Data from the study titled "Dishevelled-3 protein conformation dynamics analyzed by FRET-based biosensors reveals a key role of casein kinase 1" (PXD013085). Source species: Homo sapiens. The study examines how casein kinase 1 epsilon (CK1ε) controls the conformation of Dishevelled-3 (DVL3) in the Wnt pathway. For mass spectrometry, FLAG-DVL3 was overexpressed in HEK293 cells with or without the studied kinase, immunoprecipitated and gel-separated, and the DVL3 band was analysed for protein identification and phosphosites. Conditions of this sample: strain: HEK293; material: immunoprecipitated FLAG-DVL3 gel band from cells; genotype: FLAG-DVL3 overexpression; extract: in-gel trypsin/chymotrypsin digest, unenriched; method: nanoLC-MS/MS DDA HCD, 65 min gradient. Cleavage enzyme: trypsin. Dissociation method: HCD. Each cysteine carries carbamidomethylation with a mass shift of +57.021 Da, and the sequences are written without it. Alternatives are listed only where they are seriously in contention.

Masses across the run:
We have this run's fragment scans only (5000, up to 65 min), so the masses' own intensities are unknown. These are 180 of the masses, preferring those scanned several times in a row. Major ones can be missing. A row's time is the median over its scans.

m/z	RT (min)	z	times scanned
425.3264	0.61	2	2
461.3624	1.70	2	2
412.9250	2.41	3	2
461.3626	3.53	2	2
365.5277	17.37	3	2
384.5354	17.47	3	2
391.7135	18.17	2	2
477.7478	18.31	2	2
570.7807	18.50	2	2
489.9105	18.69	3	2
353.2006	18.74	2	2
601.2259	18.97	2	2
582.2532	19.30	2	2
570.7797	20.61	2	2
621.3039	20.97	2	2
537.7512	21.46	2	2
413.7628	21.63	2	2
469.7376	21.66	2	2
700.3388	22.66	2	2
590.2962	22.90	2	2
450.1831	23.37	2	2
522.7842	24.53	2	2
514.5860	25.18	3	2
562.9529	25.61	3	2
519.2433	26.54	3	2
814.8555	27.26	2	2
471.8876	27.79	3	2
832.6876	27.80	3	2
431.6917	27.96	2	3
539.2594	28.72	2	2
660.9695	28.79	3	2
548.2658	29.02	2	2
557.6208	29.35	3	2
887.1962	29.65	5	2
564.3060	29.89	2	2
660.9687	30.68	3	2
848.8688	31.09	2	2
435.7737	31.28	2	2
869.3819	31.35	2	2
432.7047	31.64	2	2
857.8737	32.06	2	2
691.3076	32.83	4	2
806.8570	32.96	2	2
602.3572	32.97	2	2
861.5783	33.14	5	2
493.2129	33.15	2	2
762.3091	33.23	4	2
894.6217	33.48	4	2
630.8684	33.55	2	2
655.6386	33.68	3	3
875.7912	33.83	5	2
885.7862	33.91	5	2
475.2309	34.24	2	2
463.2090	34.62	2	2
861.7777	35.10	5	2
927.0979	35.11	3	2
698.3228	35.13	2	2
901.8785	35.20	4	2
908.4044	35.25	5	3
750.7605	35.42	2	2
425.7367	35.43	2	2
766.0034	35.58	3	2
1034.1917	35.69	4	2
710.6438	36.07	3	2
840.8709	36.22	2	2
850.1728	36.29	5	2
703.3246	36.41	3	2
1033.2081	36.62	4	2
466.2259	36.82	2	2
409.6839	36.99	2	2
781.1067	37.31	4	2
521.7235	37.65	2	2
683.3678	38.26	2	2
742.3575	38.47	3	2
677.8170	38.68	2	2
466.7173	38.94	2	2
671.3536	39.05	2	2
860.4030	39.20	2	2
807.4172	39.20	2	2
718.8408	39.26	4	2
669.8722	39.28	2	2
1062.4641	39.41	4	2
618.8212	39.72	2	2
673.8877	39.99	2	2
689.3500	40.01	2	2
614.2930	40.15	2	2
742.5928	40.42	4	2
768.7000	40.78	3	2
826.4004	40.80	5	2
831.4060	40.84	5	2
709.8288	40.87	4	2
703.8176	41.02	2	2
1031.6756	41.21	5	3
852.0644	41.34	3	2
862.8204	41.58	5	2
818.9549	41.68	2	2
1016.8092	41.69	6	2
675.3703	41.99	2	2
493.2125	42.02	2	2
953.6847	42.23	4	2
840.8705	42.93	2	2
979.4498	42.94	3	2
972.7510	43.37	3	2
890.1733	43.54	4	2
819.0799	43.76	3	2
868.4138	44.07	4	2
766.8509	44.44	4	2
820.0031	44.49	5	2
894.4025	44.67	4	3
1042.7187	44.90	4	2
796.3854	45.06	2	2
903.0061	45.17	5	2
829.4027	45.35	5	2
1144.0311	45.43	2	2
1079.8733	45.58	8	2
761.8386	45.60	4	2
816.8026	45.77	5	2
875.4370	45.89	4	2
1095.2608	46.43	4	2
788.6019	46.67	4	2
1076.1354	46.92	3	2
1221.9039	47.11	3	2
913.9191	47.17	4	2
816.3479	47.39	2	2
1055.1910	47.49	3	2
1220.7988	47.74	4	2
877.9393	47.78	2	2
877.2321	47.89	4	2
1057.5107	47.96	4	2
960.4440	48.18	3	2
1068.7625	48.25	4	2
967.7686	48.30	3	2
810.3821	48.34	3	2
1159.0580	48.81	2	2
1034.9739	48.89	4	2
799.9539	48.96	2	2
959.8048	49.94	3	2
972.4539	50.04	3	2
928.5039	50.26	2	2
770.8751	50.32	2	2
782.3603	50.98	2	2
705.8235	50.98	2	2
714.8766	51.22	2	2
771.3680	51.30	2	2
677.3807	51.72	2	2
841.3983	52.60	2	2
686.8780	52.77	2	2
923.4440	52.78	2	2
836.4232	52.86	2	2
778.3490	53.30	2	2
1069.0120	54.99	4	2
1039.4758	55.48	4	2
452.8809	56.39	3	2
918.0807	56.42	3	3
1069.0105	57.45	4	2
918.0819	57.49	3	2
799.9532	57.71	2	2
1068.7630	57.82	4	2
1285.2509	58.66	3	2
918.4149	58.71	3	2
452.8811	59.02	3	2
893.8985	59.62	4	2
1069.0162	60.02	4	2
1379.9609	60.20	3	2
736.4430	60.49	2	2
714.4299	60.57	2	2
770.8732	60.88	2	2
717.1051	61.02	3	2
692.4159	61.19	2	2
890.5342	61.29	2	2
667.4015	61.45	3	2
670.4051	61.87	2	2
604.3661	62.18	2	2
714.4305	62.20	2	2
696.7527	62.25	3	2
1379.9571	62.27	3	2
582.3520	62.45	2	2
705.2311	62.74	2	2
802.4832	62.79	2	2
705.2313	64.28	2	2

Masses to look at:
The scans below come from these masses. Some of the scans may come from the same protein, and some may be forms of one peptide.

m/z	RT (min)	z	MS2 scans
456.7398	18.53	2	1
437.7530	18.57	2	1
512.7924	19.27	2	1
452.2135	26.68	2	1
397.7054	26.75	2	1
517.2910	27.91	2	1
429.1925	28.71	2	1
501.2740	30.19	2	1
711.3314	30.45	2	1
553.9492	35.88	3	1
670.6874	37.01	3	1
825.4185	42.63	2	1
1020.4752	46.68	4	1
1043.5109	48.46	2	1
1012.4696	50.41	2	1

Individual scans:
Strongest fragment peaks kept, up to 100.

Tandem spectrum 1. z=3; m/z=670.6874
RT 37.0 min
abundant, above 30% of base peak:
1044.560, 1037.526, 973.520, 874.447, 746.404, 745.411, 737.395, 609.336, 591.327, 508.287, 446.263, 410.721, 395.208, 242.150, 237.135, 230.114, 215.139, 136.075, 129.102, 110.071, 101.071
Assigned peaks:
- y4+, 446.263
- y7+ +GEI, 745.411
- y8+ +E, 874.447
- y9+ +V, 973.520
- y10+ +A, 1044.560
- b2+ +HV, 237.135
- b4+ +SA, 395.208
- b5+ +L, 508.287
- b6+ +T, 609.336
- b7+ +Q, 737.395
- b10+ +TQA, 1037.526
- y1-H2O+, 129.102
- b6-H2O+, 591.327
- b8-H2O++, 410.721
- int. LT, 215.139
- int. TQ, 230.114
- Q immonium, 101.071
- H immonium, 110.071
Best candidate: HVSALTQTQAVEGEIDLAK
P(correct): 99%
Close rivals: none

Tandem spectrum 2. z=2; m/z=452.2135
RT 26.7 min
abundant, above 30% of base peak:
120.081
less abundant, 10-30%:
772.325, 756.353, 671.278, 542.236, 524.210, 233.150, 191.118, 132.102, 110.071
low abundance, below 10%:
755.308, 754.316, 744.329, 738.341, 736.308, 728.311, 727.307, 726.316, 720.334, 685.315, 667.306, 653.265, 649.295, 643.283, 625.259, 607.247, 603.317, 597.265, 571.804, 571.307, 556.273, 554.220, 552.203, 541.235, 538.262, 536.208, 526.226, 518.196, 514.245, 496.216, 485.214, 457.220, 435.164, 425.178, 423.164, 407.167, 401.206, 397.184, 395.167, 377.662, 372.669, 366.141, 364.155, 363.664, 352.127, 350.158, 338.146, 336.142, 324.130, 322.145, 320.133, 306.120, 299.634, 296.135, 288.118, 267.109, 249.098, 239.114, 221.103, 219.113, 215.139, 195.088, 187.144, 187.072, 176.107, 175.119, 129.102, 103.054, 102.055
Assigned peaks:
- y1+ +L, 132.102
- y2+ +T, 233.150
- y5+ +HGE, 556.273
- y6+ +E, 685.315
- y7+ +A, 756.353
- b2+ +FA, 219.113
- b4+ +EH, 485.214
- b5+ +G, 542.236
- b6+ +E, 671.278
- b6++, 336.142
- b7+ +T, 772.325
- y2-H2O+, 215.139
- y4-H2O+, 401.206
- y5-H2O+, 538.262
- y6-H2O+, 667.306
- y7-H2O+, 738.341
- b6-H2O+, 653.265
- b7-H2O+, 754.316
- b7-H2O++, 377.662
- a2+, 191.118
- a4+, 457.220
- a6+, 643.283
- a7+, 744.329
- int. GE, 187.072
- int. HG, 195.088
- int. EH-CO, 239.114
- int. EH-H2O, 249.098
- int. EH, 267.109
- int. GET, 288.118
- int. EHG-H2O, 306.120
- int. AEH-H2O, 320.133
- int. EHG, 324.130
- int. AEH, 338.146
- int. AEHG, 395.167
- int. HGET, 425.178
- E immonium, 102.055
- H immonium, 110.071
- F immonium, 120.081
Best candidate: FAEHGETL
P(correct): 99%
Close rivals: none

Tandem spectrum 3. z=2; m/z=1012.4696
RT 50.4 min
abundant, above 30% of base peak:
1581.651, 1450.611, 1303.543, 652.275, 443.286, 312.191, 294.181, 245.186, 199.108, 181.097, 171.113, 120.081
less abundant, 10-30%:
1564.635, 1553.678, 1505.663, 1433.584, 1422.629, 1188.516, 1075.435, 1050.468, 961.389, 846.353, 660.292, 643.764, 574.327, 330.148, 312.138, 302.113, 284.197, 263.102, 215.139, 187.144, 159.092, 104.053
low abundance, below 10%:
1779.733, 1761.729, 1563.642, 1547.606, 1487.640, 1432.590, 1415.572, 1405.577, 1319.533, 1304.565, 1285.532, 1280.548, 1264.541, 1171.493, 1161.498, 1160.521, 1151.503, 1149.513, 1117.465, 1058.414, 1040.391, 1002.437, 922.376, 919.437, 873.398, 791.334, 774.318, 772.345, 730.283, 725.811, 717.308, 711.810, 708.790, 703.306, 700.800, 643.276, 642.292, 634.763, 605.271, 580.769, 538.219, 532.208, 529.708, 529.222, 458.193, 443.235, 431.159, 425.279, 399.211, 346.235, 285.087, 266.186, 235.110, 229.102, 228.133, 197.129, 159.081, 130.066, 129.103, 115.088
Assigned peaks:
- y2+ +IL, 245.186
- y3+ +T, 346.235
- y4+ +P, 443.286
- y5+ +M, 574.327
- y16++, 919.437
- b2+ +WD, 302.113
- b3+ +E, 431.159
- b4+ +T, 532.208
- b5+ +K, 660.292
- b7+ +GE, 846.353
- b8+ +D, 961.389
- b9+ +N, 1075.435
- b9++, 538.219
- b10+ +I, 1188.516
- b11+ +D, 1303.543
- b11++, 652.275
- b12+ +F, 1450.611
- b12++, 725.811
- b13+ +M, 1581.651
- b13++, 791.334
- b15+ +PT, 1779.733
- y4-H2O+, 425.279
- b5-H2O+, 642.292
- b5-NH3+, 643.276
- b9-NH3+, 1058.414
- b9-H2O++, 529.222
- b9-NH3++, 529.708
- b10-NH3+, 1171.493
- b11-H2O+, 1285.532
- b11-NH3++, 643.764
- b12-H2O+, 1432.590
- b12-NH3+, 1433.584
- b13-H2O+, 1563.642
- b13-NH3+, 1564.635
- b15-H2O+, 1761.729
- a10+, 1160.521
- int. PT-CO, 171.113
- int. PT-H2O, 181.097
- int. TI-CO, 187.144
- int. TI-H2O, 197.129
- int. PT, 199.108
- int. TI, 215.139
- int. NI, 228.133
- int. MP, 229.102
- int. DF-CO, 235.110
- int. DF, 263.102
- int. PTI-H2O, 294.181
- int. MPT-H2O, 312.138
- int. PTI, 312.191
- int. MPT, 330.148
- int. MPTI, 443.235
- M immonium, 104.053
- F immonium, 120.081
- W immonium, 159.092
Best candidate: WDETKGEDNIDFMPTIL
P(correct): 99%
Close rivals: none

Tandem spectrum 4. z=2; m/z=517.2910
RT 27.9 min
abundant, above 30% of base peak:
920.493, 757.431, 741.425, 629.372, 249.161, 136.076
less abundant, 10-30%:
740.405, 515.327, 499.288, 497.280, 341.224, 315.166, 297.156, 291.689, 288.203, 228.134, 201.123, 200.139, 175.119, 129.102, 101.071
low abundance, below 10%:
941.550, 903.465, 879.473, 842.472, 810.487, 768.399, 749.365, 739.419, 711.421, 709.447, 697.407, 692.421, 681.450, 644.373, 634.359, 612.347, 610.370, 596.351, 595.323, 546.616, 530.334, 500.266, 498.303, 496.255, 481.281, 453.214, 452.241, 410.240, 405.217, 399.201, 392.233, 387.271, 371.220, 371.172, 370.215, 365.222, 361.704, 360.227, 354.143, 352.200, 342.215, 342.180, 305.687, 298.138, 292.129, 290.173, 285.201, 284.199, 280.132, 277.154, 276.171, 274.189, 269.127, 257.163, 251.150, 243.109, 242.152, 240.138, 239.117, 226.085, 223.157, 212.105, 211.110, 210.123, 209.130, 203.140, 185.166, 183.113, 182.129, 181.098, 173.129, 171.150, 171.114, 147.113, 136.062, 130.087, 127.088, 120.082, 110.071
Assigned peaks:
- y1+ +R, 175.119
- y2+ +L, 288.203
- y3+ +V, 387.271
- y4+ +Q, 515.327
- y5+ +N, 629.372
- y6+ +Q, 757.431
- y7+ +Y, 920.493
- b2+ +LY, 277.154
- b3+ +Q, 405.217
- y4-NH3+, 498.303
- y5-NH3+, 612.347
- y6-NH3+, 740.405
- y7-NH3+, 903.465
- y7-NH3++, 452.241
- a2+, 249.161
- int. QV-CO, 200.139
- int. QV, 228.134
- int. QN, 243.109
- int. YQ, 292.129
- int. NQV, 342.180
- Q immonium, 101.071
- Y immonium, 136.076
Best candidate: LYQNQVLR
P(correct): 99%
Close rivals: none

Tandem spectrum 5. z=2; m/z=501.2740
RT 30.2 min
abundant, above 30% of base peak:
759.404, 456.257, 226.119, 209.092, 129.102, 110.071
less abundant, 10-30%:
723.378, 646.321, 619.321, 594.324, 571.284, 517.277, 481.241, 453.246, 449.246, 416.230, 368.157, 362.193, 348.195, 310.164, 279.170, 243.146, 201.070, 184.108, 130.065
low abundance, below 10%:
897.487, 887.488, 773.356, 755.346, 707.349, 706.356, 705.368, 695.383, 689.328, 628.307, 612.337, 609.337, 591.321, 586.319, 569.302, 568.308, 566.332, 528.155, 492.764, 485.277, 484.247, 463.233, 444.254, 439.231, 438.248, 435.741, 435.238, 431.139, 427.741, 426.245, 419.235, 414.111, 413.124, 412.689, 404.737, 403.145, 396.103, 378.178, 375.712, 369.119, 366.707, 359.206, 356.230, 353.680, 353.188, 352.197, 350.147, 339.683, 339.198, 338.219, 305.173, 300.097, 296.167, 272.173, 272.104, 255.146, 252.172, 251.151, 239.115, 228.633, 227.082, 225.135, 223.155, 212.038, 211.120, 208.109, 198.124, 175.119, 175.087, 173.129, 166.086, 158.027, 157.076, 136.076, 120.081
Assigned peaks:
- y1+ +F, 166.086
- y2+ +L, 279.170
- y3+ +H, 416.230
- y4+ +T, 517.277
- y5+ +E, 646.321
- y6+ +I, 759.404
- y7++ +K, 444.254
- b2+ +NK, 243.146
- b3+ +I, 356.230
- b4+ +E, 485.277
- b5+ +T, 586.319
- b6+ +H, 723.378
- b6++, 362.193
- y5-H2O+, 628.307
- y7-NH3++, 435.741
- b2-H2O+, 225.135
- b2-NH3+, 226.119
- b3-H2O+, 338.219
- b5-H2O+, 568.308
- b6-H2O+, 705.368
- b6-NH3+, 706.356
- b6-H2O++, 353.188
- b6-NH3++, 353.680
- a6+, 695.383
- prec-NH3++, 492.764
- int. ETH-H2O, 350.147
- int. THL, 352.197
- int. ETH, 368.157
- int. IETH, 481.241
- H immonium, 110.071
- F immonium, 120.081
Best candidate: NKIETHLF
P(correct): 99%
Close rivals: none

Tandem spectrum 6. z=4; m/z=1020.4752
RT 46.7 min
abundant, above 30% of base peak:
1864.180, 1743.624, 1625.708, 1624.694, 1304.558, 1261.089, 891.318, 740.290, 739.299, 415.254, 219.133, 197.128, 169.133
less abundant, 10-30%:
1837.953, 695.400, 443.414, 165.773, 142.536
Assigned peaks: none made
Best candidate: none found

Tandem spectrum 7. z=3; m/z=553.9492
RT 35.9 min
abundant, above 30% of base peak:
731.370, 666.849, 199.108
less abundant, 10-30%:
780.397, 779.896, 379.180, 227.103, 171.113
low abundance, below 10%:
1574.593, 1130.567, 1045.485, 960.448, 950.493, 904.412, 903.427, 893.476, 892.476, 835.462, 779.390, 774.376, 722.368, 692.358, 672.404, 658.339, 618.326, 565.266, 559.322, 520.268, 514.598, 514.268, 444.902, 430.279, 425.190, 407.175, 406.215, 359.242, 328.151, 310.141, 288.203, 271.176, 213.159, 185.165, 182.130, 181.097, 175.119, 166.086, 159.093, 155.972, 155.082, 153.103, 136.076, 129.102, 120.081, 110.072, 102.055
Assigned peaks:
- y1+ +R, 175.119
- y2+ +I, 288.203
- y3+ +A, 359.242
- y4+ +A, 430.279
- y5+ +E, 559.322
- y6+ +L, 672.404
- y7+ +Y, 835.462
- y8+ +D, 950.493
- y10++ +ER, 618.326
- y11++ +P, 666.849
- y11+++, 444.902
- y12++ +E, 731.370
- y13++ +P, 779.896
- y13+++, 520.268
- b2+ +TP, 199.108
- b3+ +E, 328.151
- y2-NH3+, 271.176
- y11-NH3++, 658.339
- y12-H2O++, 722.368
- b2-H2O+, 181.097
- b3-H2O+, 310.141
- a2+, 171.113
- int. PE, 227.103
- int. PERDYL, 774.376
- E immonium, 102.055
- Y immonium, 136.076
- y13++ isotope, 780.397
Best candidate: TPEPERDYLEAAIR
P(correct): 99%
Close rivals: none

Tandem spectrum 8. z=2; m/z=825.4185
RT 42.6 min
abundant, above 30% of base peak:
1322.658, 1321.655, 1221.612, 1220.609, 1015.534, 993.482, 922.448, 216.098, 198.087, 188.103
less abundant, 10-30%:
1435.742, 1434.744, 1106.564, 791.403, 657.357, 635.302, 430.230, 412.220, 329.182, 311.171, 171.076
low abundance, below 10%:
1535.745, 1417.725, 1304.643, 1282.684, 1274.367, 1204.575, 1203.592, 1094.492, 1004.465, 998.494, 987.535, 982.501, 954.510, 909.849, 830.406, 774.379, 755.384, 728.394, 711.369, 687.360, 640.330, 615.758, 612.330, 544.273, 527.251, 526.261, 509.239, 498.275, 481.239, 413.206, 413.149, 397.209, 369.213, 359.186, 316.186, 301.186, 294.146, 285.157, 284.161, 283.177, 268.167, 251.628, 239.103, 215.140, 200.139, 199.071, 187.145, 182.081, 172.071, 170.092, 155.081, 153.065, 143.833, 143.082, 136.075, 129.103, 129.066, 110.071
Assigned peaks:
- y1+ +Y, 182.081
- y2+ +G, 239.103
- y6+, 635.302
- y7+ +R, 791.403
- y8+ +M, 922.448
- y9+ +A, 993.482
- y10+ +I, 1106.564
- y11+ +N, 1220.609
- y12+ +T, 1321.655
- y13+ +L, 1434.744
- b2+ +NT, 216.098
- b3+ +L, 329.182
- b4+ +T, 430.230
- b5+ +N, 544.273
- b6+ +I, 657.357
- b7+ +A, 728.394
- b9+ +MR, 1015.534
- b12+ +PGL, 1282.684
- y7-NH3+, 774.379
- y11-NH3+, 1203.592
- y13-NH3+, 1417.725
- b2-H2O+, 198.087
- b2-NH3+, 199.071
- b3-H2O+, 311.171
- b4-H2O+, 412.220
- b4-NH3+, 413.206
- b5-H2O+, 526.261
- b5-NH3+, 527.251
- b6-NH3+, 640.330
- b7-NH3+, 711.369
- a2+, 188.103
- a3+, 301.186
- a9+, 987.535
- int. PG, 155.081
- int. TL-CO, 187.145
- int. TL, 215.140
- int. PGL, 268.167
- int. TLT, 316.186
- int. AMR, 359.186
- int. PGLE, 397.209
- Y immonium, 136.075
- y11+ isotope, 1221.612
- y12+ isotope, 1322.658
Best candidate: NTLTNIAMRPGLEGY
P(correct): 99%
Close rivals: none

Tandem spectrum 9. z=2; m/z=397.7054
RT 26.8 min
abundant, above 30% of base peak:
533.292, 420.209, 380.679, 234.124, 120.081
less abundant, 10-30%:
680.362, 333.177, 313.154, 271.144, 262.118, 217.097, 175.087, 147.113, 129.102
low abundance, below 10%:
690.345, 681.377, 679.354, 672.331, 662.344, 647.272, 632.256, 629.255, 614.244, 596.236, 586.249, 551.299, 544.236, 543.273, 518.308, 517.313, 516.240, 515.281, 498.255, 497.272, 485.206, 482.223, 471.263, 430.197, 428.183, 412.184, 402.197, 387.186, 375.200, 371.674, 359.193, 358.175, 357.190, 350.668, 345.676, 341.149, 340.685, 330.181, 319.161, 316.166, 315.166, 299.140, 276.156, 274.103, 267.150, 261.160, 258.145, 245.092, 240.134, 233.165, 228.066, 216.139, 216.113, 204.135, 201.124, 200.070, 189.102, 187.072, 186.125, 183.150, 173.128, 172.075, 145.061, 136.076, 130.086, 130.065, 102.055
Assigned peaks:
- y1+ +K, 147.113
- y2+ +E, 276.156
- y3+ +G, 333.177
- y4+ +S, 420.209
- y5+ +L, 533.292
- y5++, 267.150
- y6+ +F, 680.362
- y6++, 340.685
- b2+ +NF, 262.118
- b3+ +L, 375.200
- y1-H2O+, 129.102
- y1-NH3+, 130.086
- y2-H2O+, 258.145
- y3-H2O+, 315.166
- y4-H2O+, 402.197
- y5-H2O+, 515.281
- b2-NH3+, 245.092
- b3-H2O+, 357.190
- b3-NH3+, 358.175
- a2+, 234.124
- int. SG, 145.061
- int. LS-CO, 173.128
- int. GE, 187.072
- int. LS, 201.124
- int. FL-CO, 233.165
- int. FL, 261.160
- int. SGE, 274.103
- int. LSGE, 387.186
- E immonium, 102.055
- F immonium, 120.081
Best candidate: NFLSGEK
P(correct): 99%
Close rivals: none

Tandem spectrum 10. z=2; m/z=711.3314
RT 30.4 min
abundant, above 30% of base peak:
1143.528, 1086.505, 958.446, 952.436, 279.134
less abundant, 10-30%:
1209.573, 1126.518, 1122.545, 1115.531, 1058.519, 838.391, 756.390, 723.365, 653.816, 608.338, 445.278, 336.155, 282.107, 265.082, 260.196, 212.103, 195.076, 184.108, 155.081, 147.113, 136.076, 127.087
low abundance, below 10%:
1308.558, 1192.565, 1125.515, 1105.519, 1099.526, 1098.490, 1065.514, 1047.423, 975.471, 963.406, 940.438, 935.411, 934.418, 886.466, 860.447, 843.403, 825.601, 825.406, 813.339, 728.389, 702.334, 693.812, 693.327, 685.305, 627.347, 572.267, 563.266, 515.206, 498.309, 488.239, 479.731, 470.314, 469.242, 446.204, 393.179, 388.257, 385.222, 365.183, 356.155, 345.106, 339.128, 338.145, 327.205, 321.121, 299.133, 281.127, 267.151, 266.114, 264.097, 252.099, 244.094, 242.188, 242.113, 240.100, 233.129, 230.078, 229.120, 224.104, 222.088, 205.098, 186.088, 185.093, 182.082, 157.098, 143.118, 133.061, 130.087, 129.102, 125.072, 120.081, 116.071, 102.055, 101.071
Assigned peaks:
- y1+ +Y, 182.082
- y2+ +P, 279.134
- y3+ +G, 336.155
- y11+, 1308.558
- b2+ +ID, 229.120
- b3+ +R, 385.222
- b4+ +I, 498.309
- b5+ +E, 627.347
- b6+ +E, 756.390
- b8+ +SD, 958.446
- b8++, 479.731
- b9+ +Q, 1086.505
- b10+ +G, 1143.528
- b10++, 572.267
- y4-H2O+, 446.204
- b7-H2O+, 825.406
- b8-H2O+, 940.438
- b10-H2O+, 1125.515
- b10-NH3+, 1126.518
- b10-H2O++, 563.266
- a6+, 728.389
- a9+, 1058.519
- a10+, 1115.531
- prec-H2O++, 702.334
- int. GP-CO, 127.087
- int. GP, 155.081
- int. QG, 186.088
- int. DQ, 244.094
- Q immonium, 101.071
- E immonium, 102.055
- Y immonium, 136.076
Best candidate: IDRIEESDQGPY
P(correct): 99%
Close rivals: none

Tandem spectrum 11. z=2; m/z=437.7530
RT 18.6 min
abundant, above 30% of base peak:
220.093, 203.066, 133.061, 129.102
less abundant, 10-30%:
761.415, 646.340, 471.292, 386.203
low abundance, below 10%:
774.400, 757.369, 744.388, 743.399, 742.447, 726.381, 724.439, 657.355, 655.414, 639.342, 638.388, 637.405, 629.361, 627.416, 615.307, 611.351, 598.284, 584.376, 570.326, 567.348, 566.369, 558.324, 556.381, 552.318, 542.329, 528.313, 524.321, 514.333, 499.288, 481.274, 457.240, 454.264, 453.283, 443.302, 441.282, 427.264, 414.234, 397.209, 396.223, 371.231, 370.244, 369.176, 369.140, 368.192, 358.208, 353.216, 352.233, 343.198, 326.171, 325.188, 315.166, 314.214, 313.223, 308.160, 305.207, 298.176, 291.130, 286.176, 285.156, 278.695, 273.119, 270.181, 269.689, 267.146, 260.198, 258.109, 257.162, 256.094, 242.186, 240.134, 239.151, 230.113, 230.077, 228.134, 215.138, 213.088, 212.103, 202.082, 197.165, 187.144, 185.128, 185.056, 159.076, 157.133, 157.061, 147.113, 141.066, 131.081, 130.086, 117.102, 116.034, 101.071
Assigned peaks:
- y1+ +N, 133.061
- y2+ +S, 220.093
- y3+ +A, 291.130
- y7+, 761.415
- b2+ +IK, 242.186
- b3+ +Q, 370.244
- b4+ +T, 471.292
- b5+ +I, 584.376
- b6+ +A, 655.414
- b7+ +S, 742.447
- y1-NH3+, 116.034
- y2-H2O+, 202.082
- y2-NH3+, 203.066
- y3-H2O+, 273.119
- y4-H2O+, 386.203
- y6-H2O+, 615.307
- y7-H2O+, 743.399
- y7-NH3+, 744.388
- b3-H2O+, 352.233
- b3-NH3+, 353.216
- b4-H2O+, 453.283
- b4-NH3+, 454.264
- b5-H2O+, 566.369
- b5-NH3+, 567.348
- b6-H2O+, 637.405
- b6-NH3+, 638.388
- b7-H2O+, 724.439
- a5+, 556.381
- a6+, 627.416
- int. AS-CO, 131.081
- int. AS-H2O, 141.066
- int. IA-CO, 157.133
- int. AS, 159.076
- int. IA, 185.128
- int. TI-CO, 187.144
- int. QT-H2O, 212.103
- int. TI, 215.138
- int. QT, 230.113
- int. KQ, 257.162
- int. TIA, 286.176
- int. QTI-H2O, 325.188
- int. QTI, 343.198
- int. KQT, 358.208
- int. QTIA, 414.234
- Q immonium, 101.071
Best candidate: IKQTIASN
P(correct): 99%
Close rivals: none

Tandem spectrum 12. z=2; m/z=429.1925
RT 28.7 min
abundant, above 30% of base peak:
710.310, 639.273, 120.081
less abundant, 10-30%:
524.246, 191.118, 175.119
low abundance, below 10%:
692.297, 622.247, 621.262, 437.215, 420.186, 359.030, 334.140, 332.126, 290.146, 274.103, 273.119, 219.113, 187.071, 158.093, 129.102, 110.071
Assigned peaks:
- y1+ +R, 175.119
- y2+ +D, 290.146
- y3+ +F, 437.215
- y4+ +S, 524.246
- y5+ +D, 639.273
- y6+ +A, 710.310
- b2+ +FA, 219.113
- b3+ +D, 334.140
- y1-NH3+, 158.093
- y2-NH3+, 273.119
- y5-H2O+, 621.262
- y5-NH3+, 622.247
- y6-H2O+, 692.297
- a2+, 191.118
- prec-H2O++, 420.186
- int. AD, 187.071
- int. ADS, 274.103
- F immonium, 120.081
Best candidate: FADSFDR
P(correct): 99%
Close rivals: none

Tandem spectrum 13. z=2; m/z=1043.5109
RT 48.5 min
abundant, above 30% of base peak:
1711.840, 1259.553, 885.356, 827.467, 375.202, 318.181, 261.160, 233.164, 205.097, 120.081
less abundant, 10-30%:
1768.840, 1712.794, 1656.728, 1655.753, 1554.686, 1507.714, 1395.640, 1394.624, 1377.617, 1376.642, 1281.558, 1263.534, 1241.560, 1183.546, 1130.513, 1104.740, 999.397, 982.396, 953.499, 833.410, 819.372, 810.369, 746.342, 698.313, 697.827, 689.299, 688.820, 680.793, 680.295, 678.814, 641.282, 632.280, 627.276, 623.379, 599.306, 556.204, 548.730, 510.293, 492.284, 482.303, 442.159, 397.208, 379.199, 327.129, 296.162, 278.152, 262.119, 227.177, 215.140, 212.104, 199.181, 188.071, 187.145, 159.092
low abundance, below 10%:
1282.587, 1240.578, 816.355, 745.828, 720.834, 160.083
Assigned peaks:
- y1+ +W, 205.097
- y2+ +L, 318.181
- y7+, 827.467
- b2+ +LF, 261.160
- b3+ +N, 375.202
- b7+, 816.355
- b10+ +GKE, 1130.513
- b11+ +E, 1259.553
- b12++ +P, 678.814
- b15+ +PTT, 1655.753
- b16+ +L, 1768.840
- b15-H2O++, 819.372
- a2+, 233.164
- int. TL-CO, 187.145
- int. LL-CO, 199.181
- int. NP, 212.104
- int. TL, 215.140
- int. LL, 227.177
- int. FN, 262.119
- int. PPT-H2O, 278.152
- int. PPT, 296.162
- int. PND, 327.129
- int. PPTT, 397.208
- int. PNDD, 442.159
- int. PPTTL, 510.293
- int. PPTTLL, 623.379
- int. PNDDGK, 627.276
- F immonium, 120.081
- W immonium, 159.092
Best candidate: LFNPNDDGKEEPPTTLLW
P(correct): 99%
Close rivals: none

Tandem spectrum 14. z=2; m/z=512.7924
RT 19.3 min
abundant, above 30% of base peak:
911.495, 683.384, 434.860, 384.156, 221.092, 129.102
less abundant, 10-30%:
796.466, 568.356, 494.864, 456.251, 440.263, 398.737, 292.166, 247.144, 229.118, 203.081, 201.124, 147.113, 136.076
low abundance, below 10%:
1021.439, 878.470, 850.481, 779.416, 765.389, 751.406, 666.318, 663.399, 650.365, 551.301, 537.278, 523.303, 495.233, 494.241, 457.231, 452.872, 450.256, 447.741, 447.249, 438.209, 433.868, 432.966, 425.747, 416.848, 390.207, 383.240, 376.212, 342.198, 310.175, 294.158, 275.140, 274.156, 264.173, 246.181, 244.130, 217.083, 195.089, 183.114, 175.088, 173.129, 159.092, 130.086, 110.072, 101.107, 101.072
Assigned peaks:
- y1+ +K, 147.113
- y2+ +V, 246.181
- y3+ +H, 383.240
- y4+ +G, 440.263
- y5+ +K, 568.356
- y6+ +D, 683.384
- y7+ +I, 796.466
- y7++, 398.737
- y8+ +D, 911.495
- y8++, 456.251
- b2+ +LD, 229.118
- b4+ +ID, 457.231
- b7++ +KGH, 390.207
- b8+ +V, 878.470
- y1-H2O+, 129.102
- y1-NH3+, 130.086
- y8-H2O++, 447.249
- y8-NH3++, 447.741
- a2+, 201.124
- a8+, 850.481
- int. GHV, 294.158
- int. DKGH, 438.209
- K immonium, 101.107
- H immonium, 110.072
Best candidate: LDIDKGHVK
P(correct): 99%
Close rivals: none

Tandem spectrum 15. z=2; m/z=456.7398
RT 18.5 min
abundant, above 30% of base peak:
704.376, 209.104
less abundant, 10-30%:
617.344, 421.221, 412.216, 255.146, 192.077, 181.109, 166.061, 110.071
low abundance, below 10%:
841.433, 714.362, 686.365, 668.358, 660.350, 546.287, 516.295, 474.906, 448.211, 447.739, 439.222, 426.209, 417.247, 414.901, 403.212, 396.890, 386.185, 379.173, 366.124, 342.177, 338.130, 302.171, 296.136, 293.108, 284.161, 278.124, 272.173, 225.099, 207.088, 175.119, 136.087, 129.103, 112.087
Assigned peaks:
- y1+ +R, 175.119
- y2+ +P, 272.173
- y3+ +M, 403.212
- y4+ +I, 516.295
- y5+ +T, 617.344
- y6+ +S, 704.376
- y7+ +H, 841.433
- y7++, 421.221
- b2+ +AH, 209.104
- b3+ +S, 296.136
- y2-NH3+, 255.146
- y3-NH3+, 386.185
- y6-H2O+, 686.365
- y7-H2O++, 412.216
- b3-H2O+, 278.124
- b4-H2O+, 379.173
- a2+, 181.109
- prec-H2O++, 447.739
- int. HS-H2O, 207.088
- int. HS, 225.099
- int. STI-H2O, 284.161
- int. STI, 302.171
- H immonium, 110.071
- R-NH3 immonium, 112.087
Best candidate: AHSTIMPR
P(correct): 99%
Close rivals: none

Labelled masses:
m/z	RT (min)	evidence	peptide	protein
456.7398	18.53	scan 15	AHSTIMPR	MCM4
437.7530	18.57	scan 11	IKQTIASN	PRSS1 of Bos taurus, a contaminant
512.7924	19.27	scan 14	LDIDKGHVK	DDX1
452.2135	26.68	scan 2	FAEHGETL	NAA15 (or a close relative)
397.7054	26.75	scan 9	NFLSGEK	NAA15
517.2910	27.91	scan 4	LYQNQVLR	NAA15
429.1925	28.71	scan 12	FADSFDR	CANX
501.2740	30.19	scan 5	NKIETHLF	NAA15
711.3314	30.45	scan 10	IDRIEESDQGPY	DDX23
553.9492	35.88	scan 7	TPEPERDYLEAAIR	DHX15
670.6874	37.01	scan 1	HVSALTQTQAVEGEIDLAK	MCM5
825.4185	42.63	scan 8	NTLTNIAMRPGLEGY	MCM5
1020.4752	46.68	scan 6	no label	-
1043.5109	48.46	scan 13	LFNPNDDGKEEPPTTLLW	NAA15
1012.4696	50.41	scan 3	WDETKGEDNIDFMPTIL	MCM5

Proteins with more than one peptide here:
- Scans 1, 3 and 8: 3 peptides of DNA replication licensing factor MCM5 (MCM5, P33992). These scans cover residues 177-191, 495-511 and 540-558 of its 734 residues.
- Scans 2, 4, 5, 9 and 13: 5 peptides of N-alpha-acetyltransferase 15, NatA auxiliary subunit (NAA15, Q9BXJ9). These scans cover residues 42-49, 194-201, 299-305, 358-375 and 670-677 of its 866 residues. 1 of the peptides could also come from a close relative.